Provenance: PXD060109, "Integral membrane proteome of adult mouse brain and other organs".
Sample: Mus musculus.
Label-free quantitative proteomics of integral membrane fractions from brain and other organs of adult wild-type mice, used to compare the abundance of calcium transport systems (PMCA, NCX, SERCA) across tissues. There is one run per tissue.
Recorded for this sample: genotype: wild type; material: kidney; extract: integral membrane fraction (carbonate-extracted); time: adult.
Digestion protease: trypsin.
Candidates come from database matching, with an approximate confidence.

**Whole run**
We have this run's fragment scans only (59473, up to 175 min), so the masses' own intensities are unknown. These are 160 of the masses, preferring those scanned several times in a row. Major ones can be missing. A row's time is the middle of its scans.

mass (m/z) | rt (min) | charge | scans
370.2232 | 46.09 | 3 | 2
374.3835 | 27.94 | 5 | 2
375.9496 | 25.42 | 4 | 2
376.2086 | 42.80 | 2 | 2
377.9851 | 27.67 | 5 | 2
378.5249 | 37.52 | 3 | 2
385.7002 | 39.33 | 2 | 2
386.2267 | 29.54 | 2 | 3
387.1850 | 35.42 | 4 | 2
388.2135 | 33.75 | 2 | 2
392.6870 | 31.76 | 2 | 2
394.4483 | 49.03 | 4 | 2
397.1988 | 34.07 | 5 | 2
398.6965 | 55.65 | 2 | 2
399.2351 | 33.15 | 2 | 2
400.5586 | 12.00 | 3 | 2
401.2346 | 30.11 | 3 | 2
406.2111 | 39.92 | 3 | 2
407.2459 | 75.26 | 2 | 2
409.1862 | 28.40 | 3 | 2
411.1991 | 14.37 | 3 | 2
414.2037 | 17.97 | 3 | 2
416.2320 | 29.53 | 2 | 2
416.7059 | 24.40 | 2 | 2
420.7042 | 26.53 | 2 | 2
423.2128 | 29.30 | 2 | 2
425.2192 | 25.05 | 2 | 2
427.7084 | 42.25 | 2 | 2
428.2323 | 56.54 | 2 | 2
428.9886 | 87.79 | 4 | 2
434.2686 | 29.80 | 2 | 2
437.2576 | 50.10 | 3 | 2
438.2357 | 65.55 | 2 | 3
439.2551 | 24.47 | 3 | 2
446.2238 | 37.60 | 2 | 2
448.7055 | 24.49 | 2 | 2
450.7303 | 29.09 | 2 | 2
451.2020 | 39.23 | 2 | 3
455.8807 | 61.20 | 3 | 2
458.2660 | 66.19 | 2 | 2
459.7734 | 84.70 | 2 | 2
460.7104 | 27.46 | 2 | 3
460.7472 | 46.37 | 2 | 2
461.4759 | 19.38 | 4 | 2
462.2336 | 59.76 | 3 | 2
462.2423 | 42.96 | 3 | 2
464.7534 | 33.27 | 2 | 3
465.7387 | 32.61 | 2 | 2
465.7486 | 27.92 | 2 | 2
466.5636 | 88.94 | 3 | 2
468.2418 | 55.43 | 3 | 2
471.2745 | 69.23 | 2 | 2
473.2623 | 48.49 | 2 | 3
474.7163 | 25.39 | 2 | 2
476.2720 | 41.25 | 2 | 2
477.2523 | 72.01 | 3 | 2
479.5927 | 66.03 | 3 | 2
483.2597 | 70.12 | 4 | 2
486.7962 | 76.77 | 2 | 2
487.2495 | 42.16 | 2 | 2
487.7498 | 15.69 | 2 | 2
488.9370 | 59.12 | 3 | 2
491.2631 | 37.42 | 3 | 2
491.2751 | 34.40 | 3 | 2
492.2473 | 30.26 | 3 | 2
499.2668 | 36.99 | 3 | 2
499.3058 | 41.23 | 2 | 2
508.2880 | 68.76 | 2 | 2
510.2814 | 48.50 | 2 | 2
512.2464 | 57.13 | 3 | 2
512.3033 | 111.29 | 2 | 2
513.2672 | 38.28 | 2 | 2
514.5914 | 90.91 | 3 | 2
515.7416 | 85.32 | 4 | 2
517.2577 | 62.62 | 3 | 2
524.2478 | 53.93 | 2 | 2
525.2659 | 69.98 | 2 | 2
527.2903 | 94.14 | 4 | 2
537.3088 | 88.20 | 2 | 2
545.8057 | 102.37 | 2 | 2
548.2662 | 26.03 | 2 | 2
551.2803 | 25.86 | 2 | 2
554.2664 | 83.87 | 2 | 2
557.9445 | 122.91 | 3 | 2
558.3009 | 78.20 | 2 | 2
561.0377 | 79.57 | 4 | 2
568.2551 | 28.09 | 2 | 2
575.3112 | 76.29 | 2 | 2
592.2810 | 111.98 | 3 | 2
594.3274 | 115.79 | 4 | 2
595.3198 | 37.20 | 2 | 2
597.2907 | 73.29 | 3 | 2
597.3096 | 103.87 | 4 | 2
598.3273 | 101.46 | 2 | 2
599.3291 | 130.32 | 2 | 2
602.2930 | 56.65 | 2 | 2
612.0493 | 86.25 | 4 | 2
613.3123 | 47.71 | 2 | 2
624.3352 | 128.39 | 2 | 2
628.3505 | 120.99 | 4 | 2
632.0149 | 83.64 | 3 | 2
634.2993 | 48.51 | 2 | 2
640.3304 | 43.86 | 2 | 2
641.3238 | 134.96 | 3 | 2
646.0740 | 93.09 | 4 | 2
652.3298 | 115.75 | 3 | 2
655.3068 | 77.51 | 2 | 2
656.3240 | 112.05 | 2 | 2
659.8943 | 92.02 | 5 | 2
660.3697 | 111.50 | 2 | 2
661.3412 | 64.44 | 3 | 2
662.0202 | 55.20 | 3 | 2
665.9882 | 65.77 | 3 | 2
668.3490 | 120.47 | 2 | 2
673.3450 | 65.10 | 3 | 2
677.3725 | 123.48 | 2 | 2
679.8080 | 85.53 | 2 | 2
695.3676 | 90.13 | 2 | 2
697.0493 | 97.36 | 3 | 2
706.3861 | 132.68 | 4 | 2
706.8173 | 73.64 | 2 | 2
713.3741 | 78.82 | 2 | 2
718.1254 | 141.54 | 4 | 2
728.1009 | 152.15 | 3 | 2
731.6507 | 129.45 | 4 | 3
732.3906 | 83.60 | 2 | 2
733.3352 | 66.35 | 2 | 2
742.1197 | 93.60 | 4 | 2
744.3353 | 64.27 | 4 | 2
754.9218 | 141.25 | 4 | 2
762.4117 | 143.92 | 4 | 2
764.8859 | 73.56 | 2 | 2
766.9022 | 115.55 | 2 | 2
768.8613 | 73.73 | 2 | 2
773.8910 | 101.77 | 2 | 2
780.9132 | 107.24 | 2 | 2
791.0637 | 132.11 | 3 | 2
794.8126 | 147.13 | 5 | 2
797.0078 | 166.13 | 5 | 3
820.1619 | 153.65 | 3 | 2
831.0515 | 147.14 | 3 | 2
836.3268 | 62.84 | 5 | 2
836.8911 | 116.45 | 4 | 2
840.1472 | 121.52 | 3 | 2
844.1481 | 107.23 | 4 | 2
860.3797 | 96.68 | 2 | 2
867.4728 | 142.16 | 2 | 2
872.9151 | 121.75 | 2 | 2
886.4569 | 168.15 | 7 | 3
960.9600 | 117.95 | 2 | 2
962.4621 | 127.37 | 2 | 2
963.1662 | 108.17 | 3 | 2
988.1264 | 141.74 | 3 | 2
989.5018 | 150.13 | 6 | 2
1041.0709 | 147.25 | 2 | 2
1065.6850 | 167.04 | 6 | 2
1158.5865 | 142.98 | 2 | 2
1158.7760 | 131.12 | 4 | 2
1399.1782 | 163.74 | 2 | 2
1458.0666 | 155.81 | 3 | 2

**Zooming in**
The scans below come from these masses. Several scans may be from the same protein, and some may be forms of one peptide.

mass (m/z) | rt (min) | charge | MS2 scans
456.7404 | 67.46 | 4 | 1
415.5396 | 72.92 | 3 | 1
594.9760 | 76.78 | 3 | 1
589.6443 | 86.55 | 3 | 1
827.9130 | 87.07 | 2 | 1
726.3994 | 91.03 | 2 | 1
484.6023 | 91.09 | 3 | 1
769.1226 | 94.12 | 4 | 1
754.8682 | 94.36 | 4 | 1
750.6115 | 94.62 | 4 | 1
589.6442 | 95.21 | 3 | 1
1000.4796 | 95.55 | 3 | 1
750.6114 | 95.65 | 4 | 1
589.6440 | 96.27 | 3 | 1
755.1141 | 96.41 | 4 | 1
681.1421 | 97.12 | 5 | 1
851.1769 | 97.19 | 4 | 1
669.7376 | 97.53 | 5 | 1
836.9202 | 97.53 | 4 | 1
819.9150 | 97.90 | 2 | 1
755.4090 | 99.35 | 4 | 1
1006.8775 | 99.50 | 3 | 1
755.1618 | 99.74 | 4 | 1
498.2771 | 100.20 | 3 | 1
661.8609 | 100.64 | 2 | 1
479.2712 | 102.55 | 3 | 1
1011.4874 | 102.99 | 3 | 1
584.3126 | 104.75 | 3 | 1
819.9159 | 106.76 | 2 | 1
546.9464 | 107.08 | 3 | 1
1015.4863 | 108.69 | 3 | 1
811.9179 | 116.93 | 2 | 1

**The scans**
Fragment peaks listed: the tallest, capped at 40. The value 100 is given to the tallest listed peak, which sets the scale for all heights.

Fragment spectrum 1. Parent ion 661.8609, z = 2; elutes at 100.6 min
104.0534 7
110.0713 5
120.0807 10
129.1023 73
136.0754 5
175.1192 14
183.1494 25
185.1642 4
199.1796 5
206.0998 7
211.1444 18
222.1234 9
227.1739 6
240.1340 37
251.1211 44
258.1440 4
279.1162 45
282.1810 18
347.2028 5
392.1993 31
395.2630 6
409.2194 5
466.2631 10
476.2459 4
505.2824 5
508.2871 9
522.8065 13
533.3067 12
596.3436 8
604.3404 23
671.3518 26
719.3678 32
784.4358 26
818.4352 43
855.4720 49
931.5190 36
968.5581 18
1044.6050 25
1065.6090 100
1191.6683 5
Peptide matches:
  MFLLVDKETAR	99%
Annotated peaks: 104.0534 imm. M; 120.0807 imm. F; 175.1192 y(1); 199.1796 internal LL-CO; 227.1739 internal LL; 240.1340 internal KE-H2O; 251.1211 a(2); 258.1440 internal KE; 279.1162 b(2); 347.2028 y(3); 392.1993 b(3); 466.2631 y(8) 2+; 476.2459 y(4); 505.2824 b(4); 522.8065 y(9) 2+; 596.3436 y(10) 2+; 604.3404 y(5); 818.4352 y(7); 931.5190 y(8); 1044.6050 y(9); 1191.6683 y(10)

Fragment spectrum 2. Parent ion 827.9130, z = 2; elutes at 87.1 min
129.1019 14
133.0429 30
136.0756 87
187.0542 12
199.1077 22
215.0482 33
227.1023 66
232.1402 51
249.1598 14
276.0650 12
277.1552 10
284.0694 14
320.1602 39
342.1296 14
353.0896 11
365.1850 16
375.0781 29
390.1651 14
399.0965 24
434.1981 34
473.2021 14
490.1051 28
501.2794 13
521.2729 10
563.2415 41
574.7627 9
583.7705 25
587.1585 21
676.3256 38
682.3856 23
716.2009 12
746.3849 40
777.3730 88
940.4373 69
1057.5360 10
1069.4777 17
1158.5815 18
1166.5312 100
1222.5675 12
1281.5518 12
Peptide matches:
  GVYLTDIM[Oxidation]PQGVAM[Oxidation]K	90%
Annotated peaks: 129.1019 a(2); 136.0756 imm. Y; 320.1602 b(3); 365.1850 y(3); 521.2729 y(5); 682.3856 y(7)-CH4SO; 746.3849 y(7); 1057.5360 y(10)-CH4SO; 1158.5815 y(11)-CH4SO; 1222.5675 y(11)

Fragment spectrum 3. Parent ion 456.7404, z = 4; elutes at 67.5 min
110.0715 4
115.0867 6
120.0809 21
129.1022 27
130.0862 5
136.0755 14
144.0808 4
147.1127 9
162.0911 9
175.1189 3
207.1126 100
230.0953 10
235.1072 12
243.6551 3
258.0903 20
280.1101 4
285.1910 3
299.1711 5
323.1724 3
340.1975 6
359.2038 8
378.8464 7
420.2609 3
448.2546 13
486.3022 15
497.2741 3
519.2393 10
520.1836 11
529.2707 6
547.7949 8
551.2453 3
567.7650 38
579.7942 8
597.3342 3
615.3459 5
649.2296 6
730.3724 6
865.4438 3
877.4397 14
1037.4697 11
Peptide matches: no reliable match

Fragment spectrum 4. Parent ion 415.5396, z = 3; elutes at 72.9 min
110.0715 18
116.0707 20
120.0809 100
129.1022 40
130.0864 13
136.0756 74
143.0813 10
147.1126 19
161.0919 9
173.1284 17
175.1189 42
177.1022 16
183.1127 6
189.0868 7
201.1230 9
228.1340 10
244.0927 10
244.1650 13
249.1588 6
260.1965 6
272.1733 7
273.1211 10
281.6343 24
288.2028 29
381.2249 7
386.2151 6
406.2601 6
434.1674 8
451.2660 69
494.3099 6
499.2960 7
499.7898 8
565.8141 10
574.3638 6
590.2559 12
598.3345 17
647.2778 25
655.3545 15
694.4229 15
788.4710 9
Peptide matches:
  KGSN[Ammonia-loss]GYGFYLR	70%
  something unlisted	30%
Annotated peaks: 120.0809 imm. F; 136.0756 imm. Y; 175.1189 y(1); 288.2028 y(2); 451.2660 y(3); 590.2559 b(6); 598.3345 y(4); 647.2778 b(7); 655.3545 y(5)

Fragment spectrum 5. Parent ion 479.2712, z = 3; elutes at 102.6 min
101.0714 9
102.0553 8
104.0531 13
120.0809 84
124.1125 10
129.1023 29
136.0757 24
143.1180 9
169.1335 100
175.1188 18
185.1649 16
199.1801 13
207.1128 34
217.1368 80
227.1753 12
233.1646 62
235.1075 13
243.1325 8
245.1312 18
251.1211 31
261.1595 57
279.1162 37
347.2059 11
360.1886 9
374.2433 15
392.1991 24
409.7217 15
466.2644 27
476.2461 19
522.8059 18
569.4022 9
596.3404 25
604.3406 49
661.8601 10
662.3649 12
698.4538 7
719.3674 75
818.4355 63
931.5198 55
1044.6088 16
Relative to scan 1, this peptide measures about 113.08 Da heavier. Shared peaks include scan 1's y(4), y(5), y(7), y(8), y(8) 2+, y(9), y(9) 2+ and y(10) 2+. Moved by the same mass: scan 1's b(2) to 392.1991 (b(3) here).
Peptide matches:
  IMFLLVDKETAR	99%
Annotated peaks: 102.0553 imm. E; 104.0531 imm. M; 120.0809 imm. F; 175.1188 y(1); 199.1801 internal LL-CO; 217.1368 a(2); 227.1753 internal LL; 233.1646 internal FL-CO; 245.1312 b(2); 251.1211 internal MF-CO; 261.1595 internal FL; 279.1162 internal MF; 347.2059 y(3); 360.1886 y(6) 2+; 374.2433 internal FLL; 392.1991 b(3); 409.7217 y(7) 2+; 466.2644 y(8) 2+; 476.2461 y(4); 522.8059 y(9) 2+; 596.3404 y(10) 2+; 604.3406 y(5); 661.8601 y(11) 2+; 662.3649 y(11) 2+ isotope; 719.3674 y(6); 818.4355 y(7); 931.5198 y(8); 1044.6088 y(9)

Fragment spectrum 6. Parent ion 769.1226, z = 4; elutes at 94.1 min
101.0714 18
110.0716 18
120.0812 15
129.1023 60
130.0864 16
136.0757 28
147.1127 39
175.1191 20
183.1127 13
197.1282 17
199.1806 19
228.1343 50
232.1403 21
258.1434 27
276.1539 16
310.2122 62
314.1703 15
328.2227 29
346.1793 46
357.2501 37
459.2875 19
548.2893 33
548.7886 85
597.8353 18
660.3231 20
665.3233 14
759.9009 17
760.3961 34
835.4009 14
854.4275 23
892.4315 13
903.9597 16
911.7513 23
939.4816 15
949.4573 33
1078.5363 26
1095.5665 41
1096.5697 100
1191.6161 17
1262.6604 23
Peptide matches:
  AGVLADDH[Carbamidomethyl]LIEVNGENVENASHEEVVEK	25%
  AGVLAD[Carbamidomethyl]DHLIEVNGENVENASHEEVVEK	5%
  AGVLADD[Carbamidomethyl]HLIEVNGENVENASHEEVVEK	5%
  something unlisted	65%
Too few site-determining ions to place the modification firmly.
Annotated peaks (best match): 101.0714 a(2); 110.0716 imm. H; 129.1023 y(1)-H2O; 130.0864 y(1)-NH3; 147.1127 y(1); 228.1343 b(3); 258.1434 y(2)-H2O; 276.1539 y(2); 835.4009 y(15) 2+; 911.7513 y(24) 3+; 949.4573 b(9); 1191.6161 b(11)

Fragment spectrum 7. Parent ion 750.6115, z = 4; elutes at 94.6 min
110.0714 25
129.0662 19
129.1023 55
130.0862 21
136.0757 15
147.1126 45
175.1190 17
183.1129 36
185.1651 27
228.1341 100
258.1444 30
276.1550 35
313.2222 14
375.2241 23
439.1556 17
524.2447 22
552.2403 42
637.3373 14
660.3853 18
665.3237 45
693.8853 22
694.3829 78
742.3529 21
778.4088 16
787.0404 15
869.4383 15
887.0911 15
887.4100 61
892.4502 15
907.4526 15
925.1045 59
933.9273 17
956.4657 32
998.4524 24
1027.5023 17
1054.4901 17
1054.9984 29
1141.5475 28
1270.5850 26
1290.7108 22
Peptide matches:
  AGVLADDHLIEVN[Ammonia-loss]GENVENASHEEVVEK	30%
  something unlisted	70%
Annotated peaks: 110.0714 imm. H; 129.0662 b(2); 129.1023 y(1)-H2O; 130.0862 y(1)-NH3; 147.1126 y(1); 228.1341 b(3); 258.1444 y(2)-H2O; 276.1550 y(2); 375.2241 y(3); 439.1556 internal ADDH; 742.3529 y(13) 2+; 869.4383 y(7); 892.4502 b(9); 956.4657 y(8); 1027.5023 y(9); 1054.4901 y(19) 2+; 1054.9984 y(19) 2+ isotope; 1141.5475 y(10); 1270.5850 y(11)

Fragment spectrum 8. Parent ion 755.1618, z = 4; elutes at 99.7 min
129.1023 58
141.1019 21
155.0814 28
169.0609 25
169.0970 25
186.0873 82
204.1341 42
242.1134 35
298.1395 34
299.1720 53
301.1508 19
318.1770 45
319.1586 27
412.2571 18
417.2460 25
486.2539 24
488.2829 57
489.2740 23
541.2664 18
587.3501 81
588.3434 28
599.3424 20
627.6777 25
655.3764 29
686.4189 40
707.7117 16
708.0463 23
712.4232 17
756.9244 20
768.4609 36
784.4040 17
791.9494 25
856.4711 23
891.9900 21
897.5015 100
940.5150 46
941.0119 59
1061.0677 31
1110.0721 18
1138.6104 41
Peptide matches:
  GQIIKDIEPGSPAEAAGLKNNDLVVAVNGK	99%
Annotated peaks: 129.1023 y(1)-H2O; 141.1019 internal PA-CO; 155.0814 internal PG; 169.0609 b(2)-NH3; 169.0970 internal PA; 186.0873 b(2); 204.1341 y(2); 242.1134 internal PGS; 298.1395 internal PAE; 299.1720 b(3); 301.1508 y(3)-NH3; 318.1770 y(3); 412.2571 b(4); 417.2460 y(4); 486.2539 internal KDIE; 488.2829 y(5); 489.2740 b(9)-NH3 2+; 587.3501 y(6); 655.3764 b(6); 686.4189 y(7); 707.7117 y(22) 3+; 708.0463 y(22) 3+ isotope; 768.4609 b(7); 791.9494 y(16) 2+; 856.4711 y(17) 2+; 891.9900 y(18) 2+; 897.5015 b(8); 940.5150 y(19) 2+; 941.0119 y(19) 2+ isotope; 1061.0677 y(22) 2+; 1110.0721 b(22) 2+; 1138.6104 b(11)

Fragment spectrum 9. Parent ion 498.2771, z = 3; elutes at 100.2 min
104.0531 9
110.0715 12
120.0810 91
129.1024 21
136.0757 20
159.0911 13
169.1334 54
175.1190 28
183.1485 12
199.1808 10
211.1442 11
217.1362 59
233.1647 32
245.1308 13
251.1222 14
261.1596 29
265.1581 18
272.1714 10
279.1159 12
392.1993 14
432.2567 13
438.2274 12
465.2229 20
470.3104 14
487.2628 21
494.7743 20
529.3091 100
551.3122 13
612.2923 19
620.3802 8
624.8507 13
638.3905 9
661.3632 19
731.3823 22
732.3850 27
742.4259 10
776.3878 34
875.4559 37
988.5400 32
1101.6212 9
Against scan 5, the neutral mass is about 57.02 Da heavier. Shared peaks include scan 5's b(2), b(3) and y(1). Shifted by that mass, divided by the ion's charge: that scan's y(5) to 661.3632, y(6) to 776.3878, y(7) to 875.4559, y(7) 2+ to 438.2274, y(8) to 988.5400.
Peptide matches:
  IMFLLVDK[Carbamidomethyl]ETAR	55%
  IMFLLVDKE[Carbamidomethyl]TAR	15%
  something unlisted	30%
Too few site-determining ions to place the modification firmly.
Annotated peaks (best match): 104.0531 imm. M; 120.0810 imm. F; 175.1190 y(1); 217.1362 a(2); 233.1647 internal FL-CO; 245.1308 b(2); 251.1222 internal MF-CO; 261.1596 internal FL; 279.1159 internal MF; 392.1993 b(3); 438.2274 y(7) 2+; 494.7743 y(8) 2+; 551.3122 y(9) 2+; 624.8507 y(10) 2+; 661.3632 y(5); 776.3878 y(6); 875.4559 y(7); 988.5400 y(8); 1101.6212 y(9)

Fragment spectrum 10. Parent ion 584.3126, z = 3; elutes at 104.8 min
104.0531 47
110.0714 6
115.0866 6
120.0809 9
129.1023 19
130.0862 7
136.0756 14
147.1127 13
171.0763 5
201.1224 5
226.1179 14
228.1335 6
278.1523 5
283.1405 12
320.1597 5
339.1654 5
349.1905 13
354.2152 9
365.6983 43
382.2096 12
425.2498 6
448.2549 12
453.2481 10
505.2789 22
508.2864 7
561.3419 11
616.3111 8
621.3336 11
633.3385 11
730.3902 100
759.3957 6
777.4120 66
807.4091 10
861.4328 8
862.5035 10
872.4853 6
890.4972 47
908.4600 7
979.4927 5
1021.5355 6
Peptide matches:
  KGVYLTDIMPQGVAMK	99%
Annotated peaks: 104.0531 imm. M; 129.1023 y(1)-H2O; 130.0862 y(1)-NH3; 136.0756 imm. Y; 147.1127 y(1); 226.1179 internal PQ; 228.1335 internal GVA; 278.1523 y(2); 283.1405 internal PQG; 320.1597 internal GVY; 349.1905 y(3); 365.6983 y(7) 2+; 382.2096 internal PQGV; 448.2549 b(4); 453.2481 internal PQGVA; 505.2789 y(5); 561.3419 b(5); 616.3111 y(6)-NH3; 633.3385 y(6); 730.3902 y(7); 759.3957 b(7)-H2O; 777.4120 b(7); 861.4328 y(8); 862.5035 a(8); 872.4853 b(8)-H2O; 890.4972 b(8); 1021.5355 b(9)

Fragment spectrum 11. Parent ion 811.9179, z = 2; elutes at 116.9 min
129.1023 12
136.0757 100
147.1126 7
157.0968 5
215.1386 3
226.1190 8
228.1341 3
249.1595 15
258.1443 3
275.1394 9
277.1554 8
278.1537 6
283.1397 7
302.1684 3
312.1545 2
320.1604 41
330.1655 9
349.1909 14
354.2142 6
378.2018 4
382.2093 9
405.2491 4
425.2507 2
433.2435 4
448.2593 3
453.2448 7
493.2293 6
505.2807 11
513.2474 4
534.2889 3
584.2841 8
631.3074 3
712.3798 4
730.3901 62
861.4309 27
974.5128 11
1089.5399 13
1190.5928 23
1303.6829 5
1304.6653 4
Compared with scan 10, the neutral mass is about 128.09 Da lighter. Shared peaks include scan 10's y(1), y(2), y(3), y(5), y(7) and y(8). Moved by the same mass: that scan's b(4) to 320.1604 (b(3) here), b(5) to 433.2435 (b(4) here).
Peptide matches:
  GVYLTDIMPQGVAMK	99%
Annotated peaks: 129.1023 a(2); 136.0757 imm. Y; 147.1126 y(1); 157.0968 b(2); 215.1386 internal LT; 226.1190 internal PQ; 228.1341 internal GVA; 249.1595 internal YL-CO; 277.1554 internal YL; 278.1537 y(2); 283.1397 internal PQG; 312.1545 internal LTD-H2O; 320.1604 b(3); 330.1655 internal LTD; 349.1909 y(3); 378.2018 internal YLT; 382.2093 internal PQGV; 405.2491 a(4); 433.2435 b(4); 448.2593 y(4); 453.2448 internal PQGVA; 493.2293 internal YLTD; 505.2807 y(5); 534.2889 b(5); 584.2841 internal PQGVAM; 631.3074 b(6)-H2O; 730.3901 y(7); 861.4309 y(8); 974.5128 y(9); 1089.5399 y(10); 1190.5928 y(11); 1303.6829 y(12)

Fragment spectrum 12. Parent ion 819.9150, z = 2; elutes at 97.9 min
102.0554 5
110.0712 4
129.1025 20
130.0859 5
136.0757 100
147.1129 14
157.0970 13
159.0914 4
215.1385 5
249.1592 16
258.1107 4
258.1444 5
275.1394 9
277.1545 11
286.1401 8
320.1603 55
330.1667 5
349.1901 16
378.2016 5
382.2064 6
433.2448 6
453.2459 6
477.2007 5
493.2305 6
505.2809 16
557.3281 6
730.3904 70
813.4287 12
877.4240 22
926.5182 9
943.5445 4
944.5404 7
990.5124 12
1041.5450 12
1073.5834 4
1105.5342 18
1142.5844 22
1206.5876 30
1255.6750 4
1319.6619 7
Relative to scan 2, this peptide measures about 16.00 Da lighter. Shared peaks include that scan's b(3). Shifted by that mass: that scan's y(3) to 349.1901, y(5) to 505.2809, y(7) to 730.3904, y(11) to 1206.5876.
Peptide matches:
  GVYLTDIM[Oxidation]PQGVAMK	99%
Annotated peaks: 129.1025 a(2); 130.0859 y(1)-NH3; 136.0757 imm. Y; 147.1129 y(1); 157.0970 b(2); 215.1385 internal LT; 249.1592 internal YL-CO; 277.1545 internal YL; 320.1603 b(3); 330.1667 internal LTD; 349.1901 y(3); 378.2016 internal YLT; 382.2064 internal PQGV; 433.2448 b(4); 453.2459 internal PQGVA; 477.2007 internal TDIM[Oxidation]; 493.2305 internal YLTD; 505.2809 y(5); 730.3904 y(7); 813.4287 y(8)-CH4SO; 877.4240 y(8); 926.5182 y(9)-CH4SO; 990.5124 y(9); 1041.5450 y(10)-CH4SO; 1105.5342 y(10); 1142.5844 y(11)-CH4SO; 1206.5876 y(11); 1255.6750 y(12)-CH4SO; 1319.6619 y(12)

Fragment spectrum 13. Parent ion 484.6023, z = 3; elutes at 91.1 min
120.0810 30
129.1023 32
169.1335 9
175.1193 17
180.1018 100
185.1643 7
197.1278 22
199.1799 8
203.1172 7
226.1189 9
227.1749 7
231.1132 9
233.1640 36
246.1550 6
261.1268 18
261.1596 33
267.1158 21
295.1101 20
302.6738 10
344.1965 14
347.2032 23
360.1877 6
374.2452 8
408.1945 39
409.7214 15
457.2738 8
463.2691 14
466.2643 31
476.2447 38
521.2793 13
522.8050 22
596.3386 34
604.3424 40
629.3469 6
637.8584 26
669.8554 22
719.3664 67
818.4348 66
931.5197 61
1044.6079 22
Compared with scan 5, the neutral mass is about 15.99 Da heavier. Shared peaks include scan 5's y(6) 2+, y(7), y(7) 2+, y(8), y(8) 2+, y(9), y(9) 2+ and y(10) 2+. Shifted by that mass, divided by the ion's charge: that scan's b(2) to 261.1268, b(3) to 408.1945, y(11) 2+ to 669.8554.
Peptide matches:
  IM[Oxidation]FLLVDKETAR	99%
Annotated peaks: 120.0810 imm. F; 175.1193 y(1); 197.1278 b(2)-CH4SO; 199.1799 internal LL-CO; 227.1749 internal LL; 233.1640 internal FL-CO; 246.1550 y(2); 261.1268 b(2); 261.1596 internal FL; 267.1158 internal M[Oxidation]F-CO; 295.1101 internal M[Oxidation]F; 302.6738 y(5) 2+; 344.1965 b(3)-CH4SO; 347.2032 y(3); 360.1877 y(6) 2+; 374.2452 internal FLL; 408.1945 b(3); 409.7214 y(7) 2+; 463.2691 precursor-CH4SO 3+; 466.2643 y(8) 2+; 476.2447 y(4); 521.2793 b(4); 522.8050 y(9) 2+; 596.3386 y(10) 2+; 604.3424 y(5); 637.8584 y(11)-CH4SO 2+; 669.8554 y(11) 2+; 719.3664 y(6); 818.4348 y(7); 931.5197 y(8); 1044.6079 y(9)

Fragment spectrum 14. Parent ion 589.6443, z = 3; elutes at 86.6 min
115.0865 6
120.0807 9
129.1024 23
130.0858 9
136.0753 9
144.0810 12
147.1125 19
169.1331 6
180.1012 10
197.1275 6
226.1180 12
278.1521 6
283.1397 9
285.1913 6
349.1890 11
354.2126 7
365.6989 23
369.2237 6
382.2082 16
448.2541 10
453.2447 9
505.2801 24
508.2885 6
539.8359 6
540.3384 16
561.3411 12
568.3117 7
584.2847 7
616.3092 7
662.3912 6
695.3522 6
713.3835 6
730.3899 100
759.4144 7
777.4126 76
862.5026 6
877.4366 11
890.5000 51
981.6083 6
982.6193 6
Against scan 10, the neutral mass is about 16.00 Da heavier. The peaks in common include that scan's b(7), b(8), y(1), y(2), y(3), y(5), y(7) and y(7) 2+.
Peptide matches:
  KGVYLTDIM[Oxidation]PQGVAMK	99%
Annotated peaks: 129.1024 y(1)-H2O; 130.0858 y(1)-NH3; 136.0753 imm. Y; 147.1125 y(1); 226.1180 internal PQ; 278.1521 y(2); 283.1397 internal PQG; 285.1913 b(3); 349.1890 y(3); 365.6989 y(7) 2+; 382.2082 internal PQGV; 448.2541 b(4); 453.2447 internal PQGVA; 505.2801 y(5); 561.3411 b(5); 568.3117 precursor-CH4SO 3+; 584.2847 internal PQGVAM; 616.3092 y(6)-NH3; 662.3912 b(6); 730.3899 y(7); 777.4126 b(7); 862.5026 a(8); 890.5000 b(8)

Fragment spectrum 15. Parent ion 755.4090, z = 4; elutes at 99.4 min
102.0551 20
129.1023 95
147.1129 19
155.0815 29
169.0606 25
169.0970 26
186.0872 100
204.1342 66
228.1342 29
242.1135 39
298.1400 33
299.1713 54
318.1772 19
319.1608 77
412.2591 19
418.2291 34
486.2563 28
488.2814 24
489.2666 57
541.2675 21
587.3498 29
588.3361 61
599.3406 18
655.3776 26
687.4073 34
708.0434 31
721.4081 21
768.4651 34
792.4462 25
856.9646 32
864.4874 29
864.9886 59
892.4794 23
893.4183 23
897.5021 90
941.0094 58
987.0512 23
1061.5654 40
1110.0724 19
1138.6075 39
Relative to scan 8, the neutral mass is about 0.99 Da heavier. Recurring here: that scan's b(3), b(4), b(6), b(7), b(8), b(11), b(22) 2+ and y(2). Moved by the same mass: scan 8's y(3) to 319.1608, y(4) to 418.2291, y(5) to 489.2666, y(6) to 588.3361, y(7) to 687.4073.
Peptide matches:
  GQIIKDIEPGSPAEAAGLKNNDLVVAVN[Deamidated]GK	98%
Annotated peaks: 102.0551 imm. E; 129.1023 y(1)-H2O; 147.1129 y(1); 155.0815 internal PG; 169.0606 b(2)-NH3; 169.0970 internal PA; 186.0872 b(2); 204.1342 y(2); 242.1135 internal PGS; 298.1400 internal PAE; 299.1713 b(3); 319.1608 y(3); 412.2591 b(4); 418.2291 y(4); 486.2563 internal KDIE; 489.2666 y(5); 588.3361 y(6); 655.3776 b(6); 687.4073 y(7); 708.0434 y(22) 3+; 721.4081 y(14) 2+; 768.4651 b(7); 792.4462 y(16) 2+; 856.9646 y(17) 2+; 892.4794 y(18) 2+; 897.5021 b(8); 941.0094 y(19) 2+; 1061.5654 y(22) 2+; 1110.0724 b(22) 2+; 1138.6075 b(11)

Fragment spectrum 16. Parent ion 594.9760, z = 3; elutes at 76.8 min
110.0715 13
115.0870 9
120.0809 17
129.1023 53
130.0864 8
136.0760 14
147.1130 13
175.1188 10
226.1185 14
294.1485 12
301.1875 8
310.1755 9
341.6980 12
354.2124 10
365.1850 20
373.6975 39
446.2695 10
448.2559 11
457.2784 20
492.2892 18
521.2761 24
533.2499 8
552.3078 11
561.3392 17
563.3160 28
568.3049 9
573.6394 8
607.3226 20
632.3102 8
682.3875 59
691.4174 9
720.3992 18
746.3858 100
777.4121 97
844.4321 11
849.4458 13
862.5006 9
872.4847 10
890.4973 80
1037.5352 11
Against scan 14, the neutral mass is about 16.00 Da heavier. Recurring here: that scan's b(4), b(5), b(7), b(8) and y(1). Moved by the same mass, divided by the ion's charge: scan 14's y(2) to 294.1485, y(3) to 365.1850, y(5) to 521.2761, y(7) to 746.3858, y(7) 2+ to 373.6975.
Peptide matches:
  KGVYLTDIM[Oxidation]PQGVAM[Oxidation]K	99%
Annotated peaks: 129.1023 y(1)-H2O; 130.0864 y(1)-NH3; 136.0760 imm. Y; 147.1130 y(1); 226.1185 internal PQ; 294.1485 y(2); 301.1875 y(3)-CH4SO; 341.6980 y(7)-CH4SO 2+; 365.1850 y(3); 373.6975 y(7) 2+; 448.2559 b(4); 457.2784 y(5)-CH4SO; 521.2761 y(5); 561.3392 b(5); 573.6394 precursor-CH4SO 3+; 632.3102 y(6)-NH3; 682.3875 y(7)-CH4SO; 746.3858 y(7); 777.4121 b(7); 862.5006 a(8); 872.4847 b(8)-H2O; 890.4973 b(8); 1037.5352 b(9)

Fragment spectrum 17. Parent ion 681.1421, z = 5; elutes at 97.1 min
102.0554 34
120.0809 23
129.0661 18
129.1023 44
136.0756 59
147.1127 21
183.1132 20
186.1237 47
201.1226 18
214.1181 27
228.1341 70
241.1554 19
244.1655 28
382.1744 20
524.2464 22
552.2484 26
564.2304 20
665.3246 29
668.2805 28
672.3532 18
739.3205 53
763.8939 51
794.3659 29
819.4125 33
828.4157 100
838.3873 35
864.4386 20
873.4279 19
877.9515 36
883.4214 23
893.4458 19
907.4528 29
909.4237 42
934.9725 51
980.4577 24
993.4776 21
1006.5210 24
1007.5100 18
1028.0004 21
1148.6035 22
Peptide matches:
  AGVLADDHLIEVNGENVENASH[Carbamidomethyl]EEVVEKVTK	15%
  AGVLADDHLIEVNGENVENASHEEVVEK[Carbamidomethyl]VTK	10%
  something unlisted	75%
Too few site-determining ions to place the modification firmly.
Annotated peaks (best match): 102.0554 imm. E; 129.0661 b(2); 129.1023 y(1)-H2O; 147.1127 y(1); 228.1341 b(3); 763.8939 y(13) 2+; 819.4125 y(14)-H2O 2+; 828.4157 y(14) 2+; 877.9515 y(15) 2+; 934.9725 y(16) 2+; 1028.0004 y(18) 2+

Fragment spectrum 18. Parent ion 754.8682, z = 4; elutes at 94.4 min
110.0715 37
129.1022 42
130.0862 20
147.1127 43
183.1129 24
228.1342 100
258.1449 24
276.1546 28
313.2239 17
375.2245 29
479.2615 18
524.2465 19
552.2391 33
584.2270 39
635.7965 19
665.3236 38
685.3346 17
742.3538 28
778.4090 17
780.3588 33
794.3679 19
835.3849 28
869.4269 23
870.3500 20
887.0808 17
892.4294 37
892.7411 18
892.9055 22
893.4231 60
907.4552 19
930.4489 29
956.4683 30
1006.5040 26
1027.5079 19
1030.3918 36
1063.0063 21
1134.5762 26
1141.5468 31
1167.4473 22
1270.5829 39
Peptide matches:
  AGVLADDHLIEVNGENVENASHEEVVEK	99%
Annotated peaks: 110.0715 imm. H; 129.1022 y(1)-H2O; 130.0862 y(1)-NH3; 147.1127 y(1); 228.1342 b(3); 258.1449 y(2)-H2O; 276.1546 y(2); 375.2245 y(3); 479.2615 internal DHLI; 635.7965 y(11) 2+; 685.3346 y(12) 2+; 742.3538 y(13) 2+; 835.3849 y(15) 2+; 869.4269 y(7); 892.7411 y(24) 3+; 930.4489 y(25) 3+; 956.4683 y(8); 1027.5079 y(9); 1063.0063 y(19) 2+; 1134.5762 b(11); 1141.5468 y(10); 1270.5829 y(11)

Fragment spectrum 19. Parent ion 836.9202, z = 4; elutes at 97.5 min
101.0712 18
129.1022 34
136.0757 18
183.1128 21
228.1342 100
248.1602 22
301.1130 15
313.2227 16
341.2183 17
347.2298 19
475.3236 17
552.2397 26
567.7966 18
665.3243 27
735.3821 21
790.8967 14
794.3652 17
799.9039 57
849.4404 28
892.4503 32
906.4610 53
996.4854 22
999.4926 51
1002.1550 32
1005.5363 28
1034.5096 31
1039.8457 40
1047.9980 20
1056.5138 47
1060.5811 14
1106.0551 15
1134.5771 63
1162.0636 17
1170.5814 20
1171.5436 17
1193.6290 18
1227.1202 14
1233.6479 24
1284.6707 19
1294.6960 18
Compared with scan 18, the neutral mass is about 328.21 Da heavier. The peaks in common include scan 18's b(3) and b(11). Moved by the same mass, divided by the ion's charge: scan 18's y(1) to 475.3236 (y(4) here), y(8) to 1284.6707 (y(11) here), y(11) 2+ to 799.9039 (y(14) 2+ here), y(12) 2+ to 849.4404 (y(15) 2+ here), y(13) 2+ to 906.4610 (y(16) 2+ here).
Peptide matches:
  AGVLADDHLIEVNGENVENASHEEVVEKVTK	99%
Annotated peaks: 101.0712 a(2); 129.1022 y(1)-H2O; 228.1342 b(3); 248.1602 y(2); 301.1130 internal NGE; 313.2227 a(4); 341.2183 b(4); 347.2298 y(3); 475.3236 y(4); 567.7966 b(11) 2+; 735.3821 y(13) 2+; 790.8967 y(14)-H2O 2+; 799.9039 y(14) 2+; 849.4404 y(15) 2+; 892.4503 b(9); 906.4610 y(16) 2+; 999.4926 y(18) 2+; 1002.1550 y(27) 3+; 1005.5363 b(10); 1039.8457 y(28) 3+; 1047.9980 y(19)-NH3 2+; 1056.5138 y(19) 2+; 1060.5811 y(9); 1106.0551 y(20) 2+; 1134.5771 b(11); 1162.0636 y(21)-NH3 2+; 1170.5814 y(21) 2+; 1227.1202 y(22) 2+; 1233.6479 b(12); 1284.6707 y(11)

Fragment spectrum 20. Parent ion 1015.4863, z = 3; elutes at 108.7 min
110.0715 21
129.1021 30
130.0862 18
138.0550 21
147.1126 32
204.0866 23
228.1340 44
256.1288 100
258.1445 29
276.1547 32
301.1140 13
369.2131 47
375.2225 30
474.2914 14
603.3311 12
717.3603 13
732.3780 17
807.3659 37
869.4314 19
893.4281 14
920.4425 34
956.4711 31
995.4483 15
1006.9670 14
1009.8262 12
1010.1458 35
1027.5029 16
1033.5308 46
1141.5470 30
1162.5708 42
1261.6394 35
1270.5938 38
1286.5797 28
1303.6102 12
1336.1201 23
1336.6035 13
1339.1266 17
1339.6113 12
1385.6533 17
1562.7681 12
Relative to scan 18, this peptide measures about 27.99 Da heavier. Shared peaks include scan 18's y(1), y(2), y(3), y(7), y(8), y(9), y(10) and y(11). Moved by the same mass: that scan's b(3) to 256.1288, b(11) to 1162.5708.
Peptide matches:
  [Formyl]-AGVLADDHLIEVNGENVENASHEEVVEK	85%
  something unlisted	15%
Annotated peaks: 110.0715 imm. H; 129.1021 y(1)-H2O; 130.0862 y(1)-NH3; 147.1126 y(1); 228.1340 a(3); 256.1288 b(3); 258.1445 y(2)-H2O; 276.1547 y(2); 301.1140 internal NGE; 369.2131 b(4); 375.2225 y(3); 474.2914 y(4); 603.3311 y(5); 732.3780 y(6); 807.3659 b(8); 869.4314 y(7); 920.4425 b(9); 956.4711 y(8); 1027.5029 y(9); 1033.5308 b(10); 1141.5470 y(10); 1162.5708 b(11); 1261.6394 b(12); 1270.5938 y(11)

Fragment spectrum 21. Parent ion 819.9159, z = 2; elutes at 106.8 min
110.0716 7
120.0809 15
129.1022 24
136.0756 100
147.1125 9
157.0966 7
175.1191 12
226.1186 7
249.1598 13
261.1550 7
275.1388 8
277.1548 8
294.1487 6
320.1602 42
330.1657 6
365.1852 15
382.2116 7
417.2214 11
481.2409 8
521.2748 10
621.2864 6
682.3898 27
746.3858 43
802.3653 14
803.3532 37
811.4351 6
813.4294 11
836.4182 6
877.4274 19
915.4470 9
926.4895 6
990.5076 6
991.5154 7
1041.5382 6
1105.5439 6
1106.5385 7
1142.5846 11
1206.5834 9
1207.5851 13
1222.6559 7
The same precursor as scan 12, but 9 min later. A modification may sit on another residue here, which would move the fragments between the two sites. Recurring here: scan 12's b(2), b(3), y(1), y(8), y(10) and y(11).
Peptide matches:
  GVYLTDIMPQGVAM[Oxidation]K	99%
Annotated peaks: 129.1022 a(2); 136.0756 imm. Y; 147.1125 y(1); 157.0966 b(2); 226.1186 internal PQ; 249.1598 internal YL-CO; 277.1548 internal YL; 294.1487 y(2); 320.1602 b(3); 330.1657 internal LTD; 365.1852 y(3); 521.2748 y(5); 682.3898 y(7)-CH4SO; 746.3858 y(7); 813.4294 y(8)-CH4SO; 877.4274 y(8); 1041.5382 y(10)-CH4SO; 1105.5439 y(10); 1106.5385 y(10) isotope; 1142.5846 y(11)-CH4SO; 1206.5834 y(11); 1207.5851 y(11) isotope

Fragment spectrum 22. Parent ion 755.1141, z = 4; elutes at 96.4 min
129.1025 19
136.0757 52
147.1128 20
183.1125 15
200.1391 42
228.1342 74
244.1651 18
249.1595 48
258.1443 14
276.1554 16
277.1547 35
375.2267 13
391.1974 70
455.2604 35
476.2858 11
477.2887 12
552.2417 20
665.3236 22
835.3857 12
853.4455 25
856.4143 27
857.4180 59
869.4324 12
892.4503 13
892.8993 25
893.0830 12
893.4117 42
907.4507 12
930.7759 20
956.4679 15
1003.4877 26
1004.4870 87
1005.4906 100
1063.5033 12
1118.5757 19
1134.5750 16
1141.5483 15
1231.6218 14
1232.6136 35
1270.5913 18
Against scan 18, this peptide measures about 0.98 Da heavier. The peaks in common include that scan's y(1), y(2), y(3), y(7), y(8), y(10), y(11) and y(15) 2+. Moved by the same mass, divided by the ion's charge: that scan's y(19) 2+ to 1063.5033, y(24) 3+ to 893.0830, y(25) 3+ to 930.7759.
Peptide matches:
  AGVLADDHLIEVN[Deamidated]GENVENASHEEVVEK	90%
Annotated peaks: 129.1025 y(1)-H2O; 147.1128 y(1); 200.1391 a(3); 228.1342 b(3); 258.1443 y(2)-H2O; 276.1554 y(2); 375.2267 y(3); 835.3857 y(15) 2+; 869.4324 y(7); 892.4503 b(9); 892.8993 y(16) 2+; 893.0830 y(24) 3+; 930.7759 y(25) 3+; 956.4679 y(8); 1063.5033 y(19) 2+; 1134.5750 b(11); 1141.5483 y(10); 1270.5913 y(11)

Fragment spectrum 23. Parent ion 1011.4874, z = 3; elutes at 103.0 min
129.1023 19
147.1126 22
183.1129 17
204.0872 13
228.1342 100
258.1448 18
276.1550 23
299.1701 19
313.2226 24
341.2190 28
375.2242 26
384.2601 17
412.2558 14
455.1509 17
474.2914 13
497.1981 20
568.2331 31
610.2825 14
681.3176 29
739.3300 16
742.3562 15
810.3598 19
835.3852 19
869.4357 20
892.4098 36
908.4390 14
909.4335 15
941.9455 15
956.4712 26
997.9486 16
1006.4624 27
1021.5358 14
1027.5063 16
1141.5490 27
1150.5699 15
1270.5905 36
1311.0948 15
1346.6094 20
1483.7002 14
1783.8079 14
Compared with scan 18, this peptide measures about 16.00 Da heavier. Recurring here: that scan's y(3), y(7), y(8), y(9), y(10), y(11), y(13) 2+ and y(15) 2+. Shifted by that mass: that scan's b(11) to 1150.5699.
Peptide matches:
  AGVLADDH[Oxidation]LIEVNGENVENASHEEVVEK	70%
  something unlisted	30%
Annotated peaks: 129.1023 y(1)-H2O; 147.1126 y(1); 228.1342 b(3); 258.1448 y(2)-H2O; 276.1550 y(2); 313.2226 a(4); 341.2190 b(4); 375.2242 y(3); 384.2601 a(5); 412.2558 b(5); 455.1509 internal ADDH[Oxidation]; 474.2914 y(4); 497.1981 internal DDH[Oxidation]L; 742.3562 y(13) 2+; 835.3852 y(15) 2+; 869.4357 y(7); 892.4098 y(16) 2+; 908.4390 b(9); 941.9455 y(17) 2+; 956.4712 y(8); 997.9486 y(18)-NH3 2+; 1006.4624 y(18) 2+; 1021.5358 b(10); 1027.5063 y(9); 1141.5490 y(10); 1150.5699 b(11); 1270.5905 y(11); 1311.0948 y(23) 2+; 1346.6094 y(24) 2+; 1483.7002 y(13); 1783.8079 y(16)

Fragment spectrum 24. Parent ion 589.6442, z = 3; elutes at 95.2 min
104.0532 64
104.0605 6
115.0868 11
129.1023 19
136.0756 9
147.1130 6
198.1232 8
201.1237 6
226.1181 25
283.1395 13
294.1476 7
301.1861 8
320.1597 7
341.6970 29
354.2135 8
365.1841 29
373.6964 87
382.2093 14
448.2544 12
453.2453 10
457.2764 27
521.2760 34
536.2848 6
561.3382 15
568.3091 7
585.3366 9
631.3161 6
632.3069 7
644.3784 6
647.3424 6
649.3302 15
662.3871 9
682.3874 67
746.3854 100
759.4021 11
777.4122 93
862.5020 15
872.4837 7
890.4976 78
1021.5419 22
Same precursor as scan 14, but 9 min later. A modification may sit on another residue here, which would move the fragments between the two sites. Shared peaks include that scan's b(4), b(5), b(6), b(7), b(8) and y(1).
Peptide matches:
  KGVYLTDIMPQGVAM[Oxidation]K	99%
Annotated peaks: 104.0532 imm. M; 129.1023 y(1)-H2O; 136.0756 imm. Y; 147.1130 y(1); 198.1232 internal PQ-CO; 226.1181 internal PQ; 283.1395 internal PQG; 294.1476 y(2); 301.1861 y(3)-CH4SO; 320.1597 internal GVY; 341.6970 y(7)-CH4SO 2+; 365.1841 y(3); 373.6964 y(7) 2+; 382.2093 internal PQGV; 448.2544 b(4); 453.2453 internal PQGVA; 457.2764 y(5)-CH4SO; 521.2760 y(5); 561.3382 b(5); 568.3091 precursor-CH4SO 3+; 585.3366 y(6)-CH4SO; 632.3069 y(6)-NH3; 644.3784 b(6)-H2O; 649.3302 y(6); 662.3871 b(6); 682.3874 y(7)-CH4SO; 746.3854 y(7); 759.4021 b(7)-H2O; 777.4122 b(7); 862.5020 a(8); 872.4837 b(8)-H2O; 890.4976 b(8); 1021.5419 b(9)

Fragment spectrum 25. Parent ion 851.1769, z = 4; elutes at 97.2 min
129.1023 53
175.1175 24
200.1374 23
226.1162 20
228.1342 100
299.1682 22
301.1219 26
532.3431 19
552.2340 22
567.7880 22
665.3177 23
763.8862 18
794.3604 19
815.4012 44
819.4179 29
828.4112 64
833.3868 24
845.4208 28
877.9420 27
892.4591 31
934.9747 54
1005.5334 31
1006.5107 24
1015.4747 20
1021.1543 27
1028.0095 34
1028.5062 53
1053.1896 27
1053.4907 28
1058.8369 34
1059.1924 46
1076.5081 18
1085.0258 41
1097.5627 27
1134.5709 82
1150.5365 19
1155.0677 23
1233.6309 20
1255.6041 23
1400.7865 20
Peptide matches:
  AGVLADDHLIEVNGENVENASHEEVVEK[Carbamidomethyl]VTK	30%
  something unlisted	70%
Annotated peaks: 129.1023 y(1)-H2O; 200.1374 a(3); 228.1342 b(3); 532.3431 y(4); 567.7880 b(11) 2+; 763.8862 y(13) 2+; 815.4012 b(16)-H2O 2+; 819.4179 y(14)-H2O 2+; 828.4112 y(14) 2+; 877.9420 y(15) 2+; 892.4591 b(9); 934.9747 y(16) 2+; 1005.5334 b(10); 1021.1543 y(27) 3+; 1028.0095 y(18) 2+; 1028.5062 y(18) 2+ isotope; 1058.8369 y(28) 3+; 1076.5081 y(19)-NH3 2+; 1085.0258 y(19) 2+; 1134.5709 b(11); 1233.6309 b(12); 1255.6041 y(22) 2+

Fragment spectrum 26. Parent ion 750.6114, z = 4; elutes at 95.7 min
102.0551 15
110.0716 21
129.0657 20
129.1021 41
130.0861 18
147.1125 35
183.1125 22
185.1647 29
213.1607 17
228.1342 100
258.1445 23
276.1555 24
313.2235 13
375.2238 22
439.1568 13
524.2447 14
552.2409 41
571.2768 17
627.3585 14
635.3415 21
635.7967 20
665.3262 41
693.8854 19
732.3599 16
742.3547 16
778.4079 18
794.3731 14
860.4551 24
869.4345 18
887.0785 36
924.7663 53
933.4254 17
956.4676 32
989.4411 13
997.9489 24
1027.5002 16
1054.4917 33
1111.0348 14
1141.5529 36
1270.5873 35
Against scan 18, the neutral mass is about 17.03 Da lighter. The peaks in common include that scan's y(3), y(7), y(8), y(9), y(10), y(11), y(11) 2+ and y(13) 2+. Moved by the same mass, divided by the ion's charge: that scan's y(19) 2+ to 1054.4917, y(24) 3+ to 887.0785, y(25) 3+ to 924.7663.
Peptide matches:
  AGVLADDHLIEVN[Ammonia-loss]GENVENASHEEVVEK	60%
  AGVLADDHLIEVNGEN[Ammonia-loss]VENASHEEVVEK	10%
  something unlisted	30%
Too few site-determining ions to place the modification firmly.
Annotated peaks (best match): 102.0551 imm. E; 110.0716 imm. H; 129.0657 b(2); 129.1021 y(1)-H2O; 130.0861 y(1)-NH3; 147.1125 y(1); 185.1647 internal VL-CO; 213.1607 internal VL; 228.1342 b(3); 258.1445 y(2)-H2O; 276.1555 y(2); 375.2238 y(3); 439.1568 internal ADDH; 571.2768 y(10) 2+; 635.7967 y(11) 2+; 742.3547 y(13) 2+; 869.4345 y(7); 887.0785 y(24) 3+; 924.7663 y(25) 3+; 933.4254 y(17) 2+; 956.4676 y(8); 989.4411 y(18)-NH3 2+; 997.9489 y(18) 2+; 1027.5002 y(9); 1054.4917 y(19) 2+; 1111.0348 y(20) 2+; 1141.5529 y(10); 1270.5873 y(11)

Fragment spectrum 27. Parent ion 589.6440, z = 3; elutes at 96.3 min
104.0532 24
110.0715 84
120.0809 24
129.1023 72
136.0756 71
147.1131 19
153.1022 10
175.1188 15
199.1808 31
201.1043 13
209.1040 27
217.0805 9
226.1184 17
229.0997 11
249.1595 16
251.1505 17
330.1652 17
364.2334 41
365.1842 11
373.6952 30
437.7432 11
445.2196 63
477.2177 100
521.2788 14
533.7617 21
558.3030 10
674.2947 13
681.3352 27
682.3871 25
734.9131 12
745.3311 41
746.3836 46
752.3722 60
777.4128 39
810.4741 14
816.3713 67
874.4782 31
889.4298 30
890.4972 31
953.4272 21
Same precursor as scan 24. Shared peaks include scan 24's b(7), b(8), y(1), y(3), y(5), y(7) and y(7) 2+.
Peptide matches:
  KGVYLTDIMPQGVAM[Oxidation]K	90%
Annotated peaks: 104.0532 imm. M; 129.1023 y(1)-H2O; 136.0756 imm. Y; 147.1131 y(1); 330.1652 internal LTD; 365.1842 y(3); 373.6952 y(7) 2+; 521.2788 y(5); 682.3871 y(7)-CH4SO; 746.3836 y(7); 777.4128 b(7); 890.4972 b(8)

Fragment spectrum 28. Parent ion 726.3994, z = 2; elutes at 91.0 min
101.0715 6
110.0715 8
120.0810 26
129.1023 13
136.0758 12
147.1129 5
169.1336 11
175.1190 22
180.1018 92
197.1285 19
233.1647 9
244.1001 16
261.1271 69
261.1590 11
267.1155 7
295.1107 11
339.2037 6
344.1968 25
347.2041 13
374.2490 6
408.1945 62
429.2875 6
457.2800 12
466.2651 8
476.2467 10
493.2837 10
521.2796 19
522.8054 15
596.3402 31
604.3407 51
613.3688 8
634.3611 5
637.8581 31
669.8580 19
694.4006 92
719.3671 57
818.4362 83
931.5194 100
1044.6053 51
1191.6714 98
Same neutral mass as scan 13, in a different charge state and at about the same time. Recurring here: that scan's y(6), y(7), y(8), y(8) 2+, y(9), y(9) 2+, y(10) 2+ and y(11) 2+.
Peptide matches:
  IM[Oxidation]FLLVDKETAR	99%
Annotated peaks: 120.0810 imm. F; 175.1190 y(1); 197.1285 b(2)-CH4SO; 233.1647 internal FL-CO; 261.1271 b(2); 261.1590 internal FL; 267.1155 internal M[Oxidation]F-CO; 295.1107 internal M[Oxidation]F; 344.1968 b(3)-CH4SO; 347.2041 y(3); 408.1945 b(3); 457.2800 b(4)-CH4SO; 466.2651 y(8) 2+; 476.2467 y(4); 493.2837 a(4); 521.2796 b(4); 522.8054 y(9) 2+; 596.3402 y(10) 2+; 604.3407 y(5); 634.3611 b(5); 637.8581 y(11)-CH4SO 2+; 669.8580 y(11) 2+; 694.4006 precursor-CH4SO 2+; 719.3671 y(6); 818.4362 y(7); 931.5194 y(8); 1044.6053 y(9); 1191.6714 y(10)

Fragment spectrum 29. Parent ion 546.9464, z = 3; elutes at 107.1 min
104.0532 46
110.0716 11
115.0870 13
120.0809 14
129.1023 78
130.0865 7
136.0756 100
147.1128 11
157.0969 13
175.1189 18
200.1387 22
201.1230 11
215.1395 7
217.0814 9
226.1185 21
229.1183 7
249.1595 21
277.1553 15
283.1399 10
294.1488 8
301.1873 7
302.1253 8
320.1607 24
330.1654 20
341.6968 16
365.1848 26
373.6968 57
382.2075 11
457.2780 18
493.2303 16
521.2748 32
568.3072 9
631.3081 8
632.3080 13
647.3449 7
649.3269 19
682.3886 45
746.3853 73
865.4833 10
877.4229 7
The same neutral mass as scan 21, at another charge and at about the same time. Shared peaks include scan 21's b(2), b(3), y(1), y(2), y(3), y(5), y(7) and y(8).
Peptide matches:
  GVYLTDIMPQGVAM[Oxidation]K	99%
Annotated peaks: 104.0532 imm. M; 129.1023 a(2); 130.0865 y(1)-NH3; 136.0756 imm. Y; 147.1128 y(1); 157.0969 b(2); 201.1230 internal DI-CO; 215.1395 internal LT; 217.0814 internal TD; 226.1185 internal PQ; 229.1183 internal DI; 249.1595 internal YL-CO; 277.1553 internal YL; 283.1399 internal PQG; 294.1488 y(2); 301.1873 y(3)-CH4SO; 320.1607 b(3); 330.1654 internal LTD; 341.6968 y(7)-CH4SO 2+; 365.1848 y(3); 373.6968 y(7) 2+; 382.2075 internal PQGV; 457.2780 y(5)-CH4SO; 493.2303 internal YLTD; 521.2748 y(5); 631.3081 b(6)-H2O; 632.3080 y(6)-NH3; 682.3886 y(7)-CH4SO; 746.3853 y(7); 877.4229 y(8)

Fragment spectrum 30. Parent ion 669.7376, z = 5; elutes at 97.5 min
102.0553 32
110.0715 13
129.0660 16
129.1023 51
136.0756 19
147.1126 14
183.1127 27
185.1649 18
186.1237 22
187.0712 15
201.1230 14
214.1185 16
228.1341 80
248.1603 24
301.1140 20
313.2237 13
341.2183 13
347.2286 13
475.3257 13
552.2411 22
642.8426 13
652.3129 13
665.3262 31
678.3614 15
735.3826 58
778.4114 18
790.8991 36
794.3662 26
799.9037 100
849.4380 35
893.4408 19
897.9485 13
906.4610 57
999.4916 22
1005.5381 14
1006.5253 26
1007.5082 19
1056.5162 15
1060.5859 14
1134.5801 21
Same neutral mass as scan 19, in a different charge state and at about the same time. The peaks in common include that scan's y(4), y(9), y(13) 2+, y(14) 2+, y(15) 2+, y(16) 2+, y(18) 2+ and y(19) 2+.
Peptide matches:
  AGVLADDHLIEVNGENVENASHEEVVEKVTK	99%
Annotated peaks: 102.0553 imm. E; 110.0715 imm. H; 129.0660 b(2); 129.1023 y(1)-H2O; 147.1126 y(1); 183.1127 internal VT-H2O; 186.1237 internal VN-CO; 187.0712 internal AD; 201.1230 internal VT; 214.1185 internal VN; 228.1341 b(3); 248.1603 y(2); 301.1140 internal NGE; 313.2237 a(4); 341.2183 b(4); 347.2286 y(3); 475.3257 y(4); 642.8426 y(11) 2+; 678.3614 y(12) 2+; 735.3826 y(13) 2+; 790.8991 y(14)-H2O 2+; 799.9037 y(14) 2+; 849.4380 y(15) 2+; 897.9485 y(16)-NH3 2+; 906.4610 y(16) 2+; 999.4916 y(18) 2+; 1005.5381 b(10); 1056.5162 y(19) 2+; 1060.5859 y(9); 1134.5801 b(11)

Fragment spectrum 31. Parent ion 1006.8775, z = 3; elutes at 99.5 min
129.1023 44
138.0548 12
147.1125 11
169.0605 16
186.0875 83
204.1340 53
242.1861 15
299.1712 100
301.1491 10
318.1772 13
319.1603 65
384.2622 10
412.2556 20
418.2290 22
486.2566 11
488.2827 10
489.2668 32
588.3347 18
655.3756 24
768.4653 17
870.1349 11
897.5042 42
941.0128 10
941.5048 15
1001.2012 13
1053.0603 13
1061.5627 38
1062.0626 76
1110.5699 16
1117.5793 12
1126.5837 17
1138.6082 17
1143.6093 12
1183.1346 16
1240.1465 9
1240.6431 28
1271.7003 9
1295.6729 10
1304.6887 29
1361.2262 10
The same neutral mass as scan 15, at another charge and at about the same time. Shared peaks include that scan's y(1), y(2), y(3), y(4), y(5), y(6), y(19) 2+ and y(22) 2+.
Peptide matches:
  GQIIKDIEPGSPAEAAGLKNNDLVVAVN[Deamidated]GK	99%
Annotated peaks: 129.1023 y(1)-H2O; 147.1125 y(1); 169.0605 b(2)-NH3; 186.0875 b(2); 204.1340 y(2); 242.1861 internal IK; 299.1712 b(3); 301.1491 y(3)-H2O; 319.1603 y(3); 384.2622 a(4); 412.2556 b(4); 418.2290 y(4); 486.2566 internal KDIE; 489.2668 y(5); 588.3347 y(6); 655.3756 b(6); 768.4653 b(7); 897.5042 b(8); 941.0128 y(19) 2+; 1001.2012 precursor-NH3 3+; 1053.0603 y(22)-NH3 2+; 1061.5627 y(22) 2+; 1062.0626 y(22) 2+ isotope; 1117.5793 y(23)-NH3 2+; 1126.5837 y(11)-NH3; 1138.6082 b(11); 1143.6093 y(11); 1240.1465 y(25) 2+; 1271.7003 y(12); 1295.6729 y(26)-NH3 2+

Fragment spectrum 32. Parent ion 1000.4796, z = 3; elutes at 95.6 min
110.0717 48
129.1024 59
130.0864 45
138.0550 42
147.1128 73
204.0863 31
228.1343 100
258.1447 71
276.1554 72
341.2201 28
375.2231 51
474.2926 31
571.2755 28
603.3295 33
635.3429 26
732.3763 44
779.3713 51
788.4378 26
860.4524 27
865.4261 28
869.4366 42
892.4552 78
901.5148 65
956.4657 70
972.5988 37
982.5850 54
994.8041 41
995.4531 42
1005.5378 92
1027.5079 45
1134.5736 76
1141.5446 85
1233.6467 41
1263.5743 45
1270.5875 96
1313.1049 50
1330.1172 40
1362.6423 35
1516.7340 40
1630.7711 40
Peptide matches:
  AGVLADDHLIEVN[Ammonia-loss]GENVENASHEEVVEK	45%
  AGVLADDHLIEVNGEN[Ammonia-loss]VENASHEEVVEK	25%
  something unlisted	30%
Too few site-determining ions to place the modification firmly.
Annotated peaks (best match): 110.0717 imm. H; 129.1024 y(1)-H2O; 130.0864 y(1)-NH3; 147.1128 y(1); 228.1343 b(3); 258.1447 y(2)-H2O; 276.1554 y(2); 341.2201 b(4); 375.2231 y(3); 474.2926 y(4); 571.2755 y(10) 2+; 603.3295 y(5); 732.3763 y(6); 779.3713 b(8); 865.4261 b(17) 2+; 869.4366 y(7); 892.4552 b(9); 956.4657 y(8); 994.8041 precursor-NH3 3+; 1005.5378 b(10); 1027.5079 y(9); 1134.5736 b(11); 1141.5446 y(10); 1233.6467 b(12); 1263.5743 b(24) 2+; 1270.5875 y(11); 1313.1049 b(25) 2+; 1330.1172 y(24) 2+; 1362.6423 b(26) 2+; 1516.7340 b(15); 1630.7711 b(16)

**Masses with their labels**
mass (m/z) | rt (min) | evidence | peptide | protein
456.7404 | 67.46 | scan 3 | unassigned | -
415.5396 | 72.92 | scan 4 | KGSN[Ammonia-loss]GYGFYLR (uncertain) | Pdzk1, if the peptide is right
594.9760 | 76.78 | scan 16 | KGVYLTDIM[Oxidation]PQGVAM[Oxidation]K | Pdzk1
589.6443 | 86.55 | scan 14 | KGVYLTDIM[Oxidation]PQGVAMK | Pdzk1
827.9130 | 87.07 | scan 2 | GVYLTDIM[Oxidation]PQGVAM[Oxidation]K | Pdzk1
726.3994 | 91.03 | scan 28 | IM[Oxidation]FLLVDKETAR | Pdzk1
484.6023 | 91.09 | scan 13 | IM[Oxidation]FLLVDKETAR | Pdzk1
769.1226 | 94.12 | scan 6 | AGVLADDH[Carbamidomethyl]LIEVNGENVENASHEEVVEK (only a guess) | Pdzk1, if the peptide is right
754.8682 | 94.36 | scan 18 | AGVLADDHLIEVNGENVENASHEEVVEK | Pdzk1
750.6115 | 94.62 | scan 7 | AGVLADDHLIEVN[Ammonia-loss]GENVENASHEEVVEK (only a guess) | Pdzk1, if the peptide is right
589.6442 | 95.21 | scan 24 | KGVYLTDIMPQGVAM[Oxidation]K | Pdzk1
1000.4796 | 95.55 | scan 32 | AGVLADDHLIEVN[Ammonia-loss]GENVENASHEEVVEK (only a guess) | Pdzk1, if the peptide is right
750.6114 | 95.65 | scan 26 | AGVLADDHLIEVN[Ammonia-loss]GENVENASHEEVVEK (uncertain) | Pdzk1, if the peptide is right
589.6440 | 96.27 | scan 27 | KGVYLTDIMPQGVAM[Oxidation]K | Pdzk1
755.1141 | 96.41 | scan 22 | AGVLADDHLIEVN[Deamidated]GENVENASHEEVVEK | Pdzk1
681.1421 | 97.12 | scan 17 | AGVLADDHLIEVNGENVENASH[Carbamidomethyl]EEVVEKVTK (only a guess) | Pdzk1, if the peptide is right
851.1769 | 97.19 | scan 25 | AGVLADDHLIEVNGENVENASHEEVVEK[Carbamidomethyl]VTK (only a guess) | Pdzk1, if the peptide is right
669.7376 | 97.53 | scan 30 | AGVLADDHLIEVNGENVENASHEEVVEKVTK | Pdzk1
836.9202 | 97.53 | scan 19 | AGVLADDHLIEVNGENVENASHEEVVEKVTK | Pdzk1
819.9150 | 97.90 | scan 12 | GVYLTDIM[Oxidation]PQGVAMK | Pdzk1
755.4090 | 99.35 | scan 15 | GQIIKDIEPGSPAEAAGLKNNDLVVAVN[Deamidated]GK | Pdzk1
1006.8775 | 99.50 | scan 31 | GQIIKDIEPGSPAEAAGLKNNDLVVAVN[Deamidated]GK | Pdzk1
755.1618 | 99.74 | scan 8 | GQIIKDIEPGSPAEAAGLKNNDLVVAVNGK | Pdzk1
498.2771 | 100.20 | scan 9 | IMFLLVDK[Carbamidomethyl]ETAR (uncertain) | Pdzk1, if the peptide is right
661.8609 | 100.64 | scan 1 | MFLLVDKETAR | Pdzk1
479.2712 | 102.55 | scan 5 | IMFLLVDKETAR | Pdzk1
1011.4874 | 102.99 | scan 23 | AGVLADDH[Oxidation]LIEVNGENVENASHEEVVEK (uncertain) | Pdzk1, if the peptide is right
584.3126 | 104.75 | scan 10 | KGVYLTDIMPQGVAMK | Pdzk1
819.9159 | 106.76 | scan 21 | GVYLTDIMPQGVAM[Oxidation]K | Pdzk1
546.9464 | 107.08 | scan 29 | GVYLTDIMPQGVAM[Oxidation]K | Pdzk1
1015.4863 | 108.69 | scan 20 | [Formyl]-AGVLADDHLIEVNGENVENASHEEVVEK | Pdzk1
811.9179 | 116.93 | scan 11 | GVYLTDIMPQGVAMK | Pdzk1

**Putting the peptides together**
- Scans 1, 2, 5, 8, 10, 11, 12, 13, 14, 15, 16, 18, 19, 20, 21, 22, 24, 27, 28, 29, 30 and 31: 7 peptides of Na(+)/H(+) exchange regulatory cofactor NHE-RF3 (Pdzk1, Q9JIL4). These scans cover residues 156-202, 207-218 and 265-294 of its 519 residues. Scans 4, 6, 7, 9, 17, 23, 25, 26 and 32 may belong here too.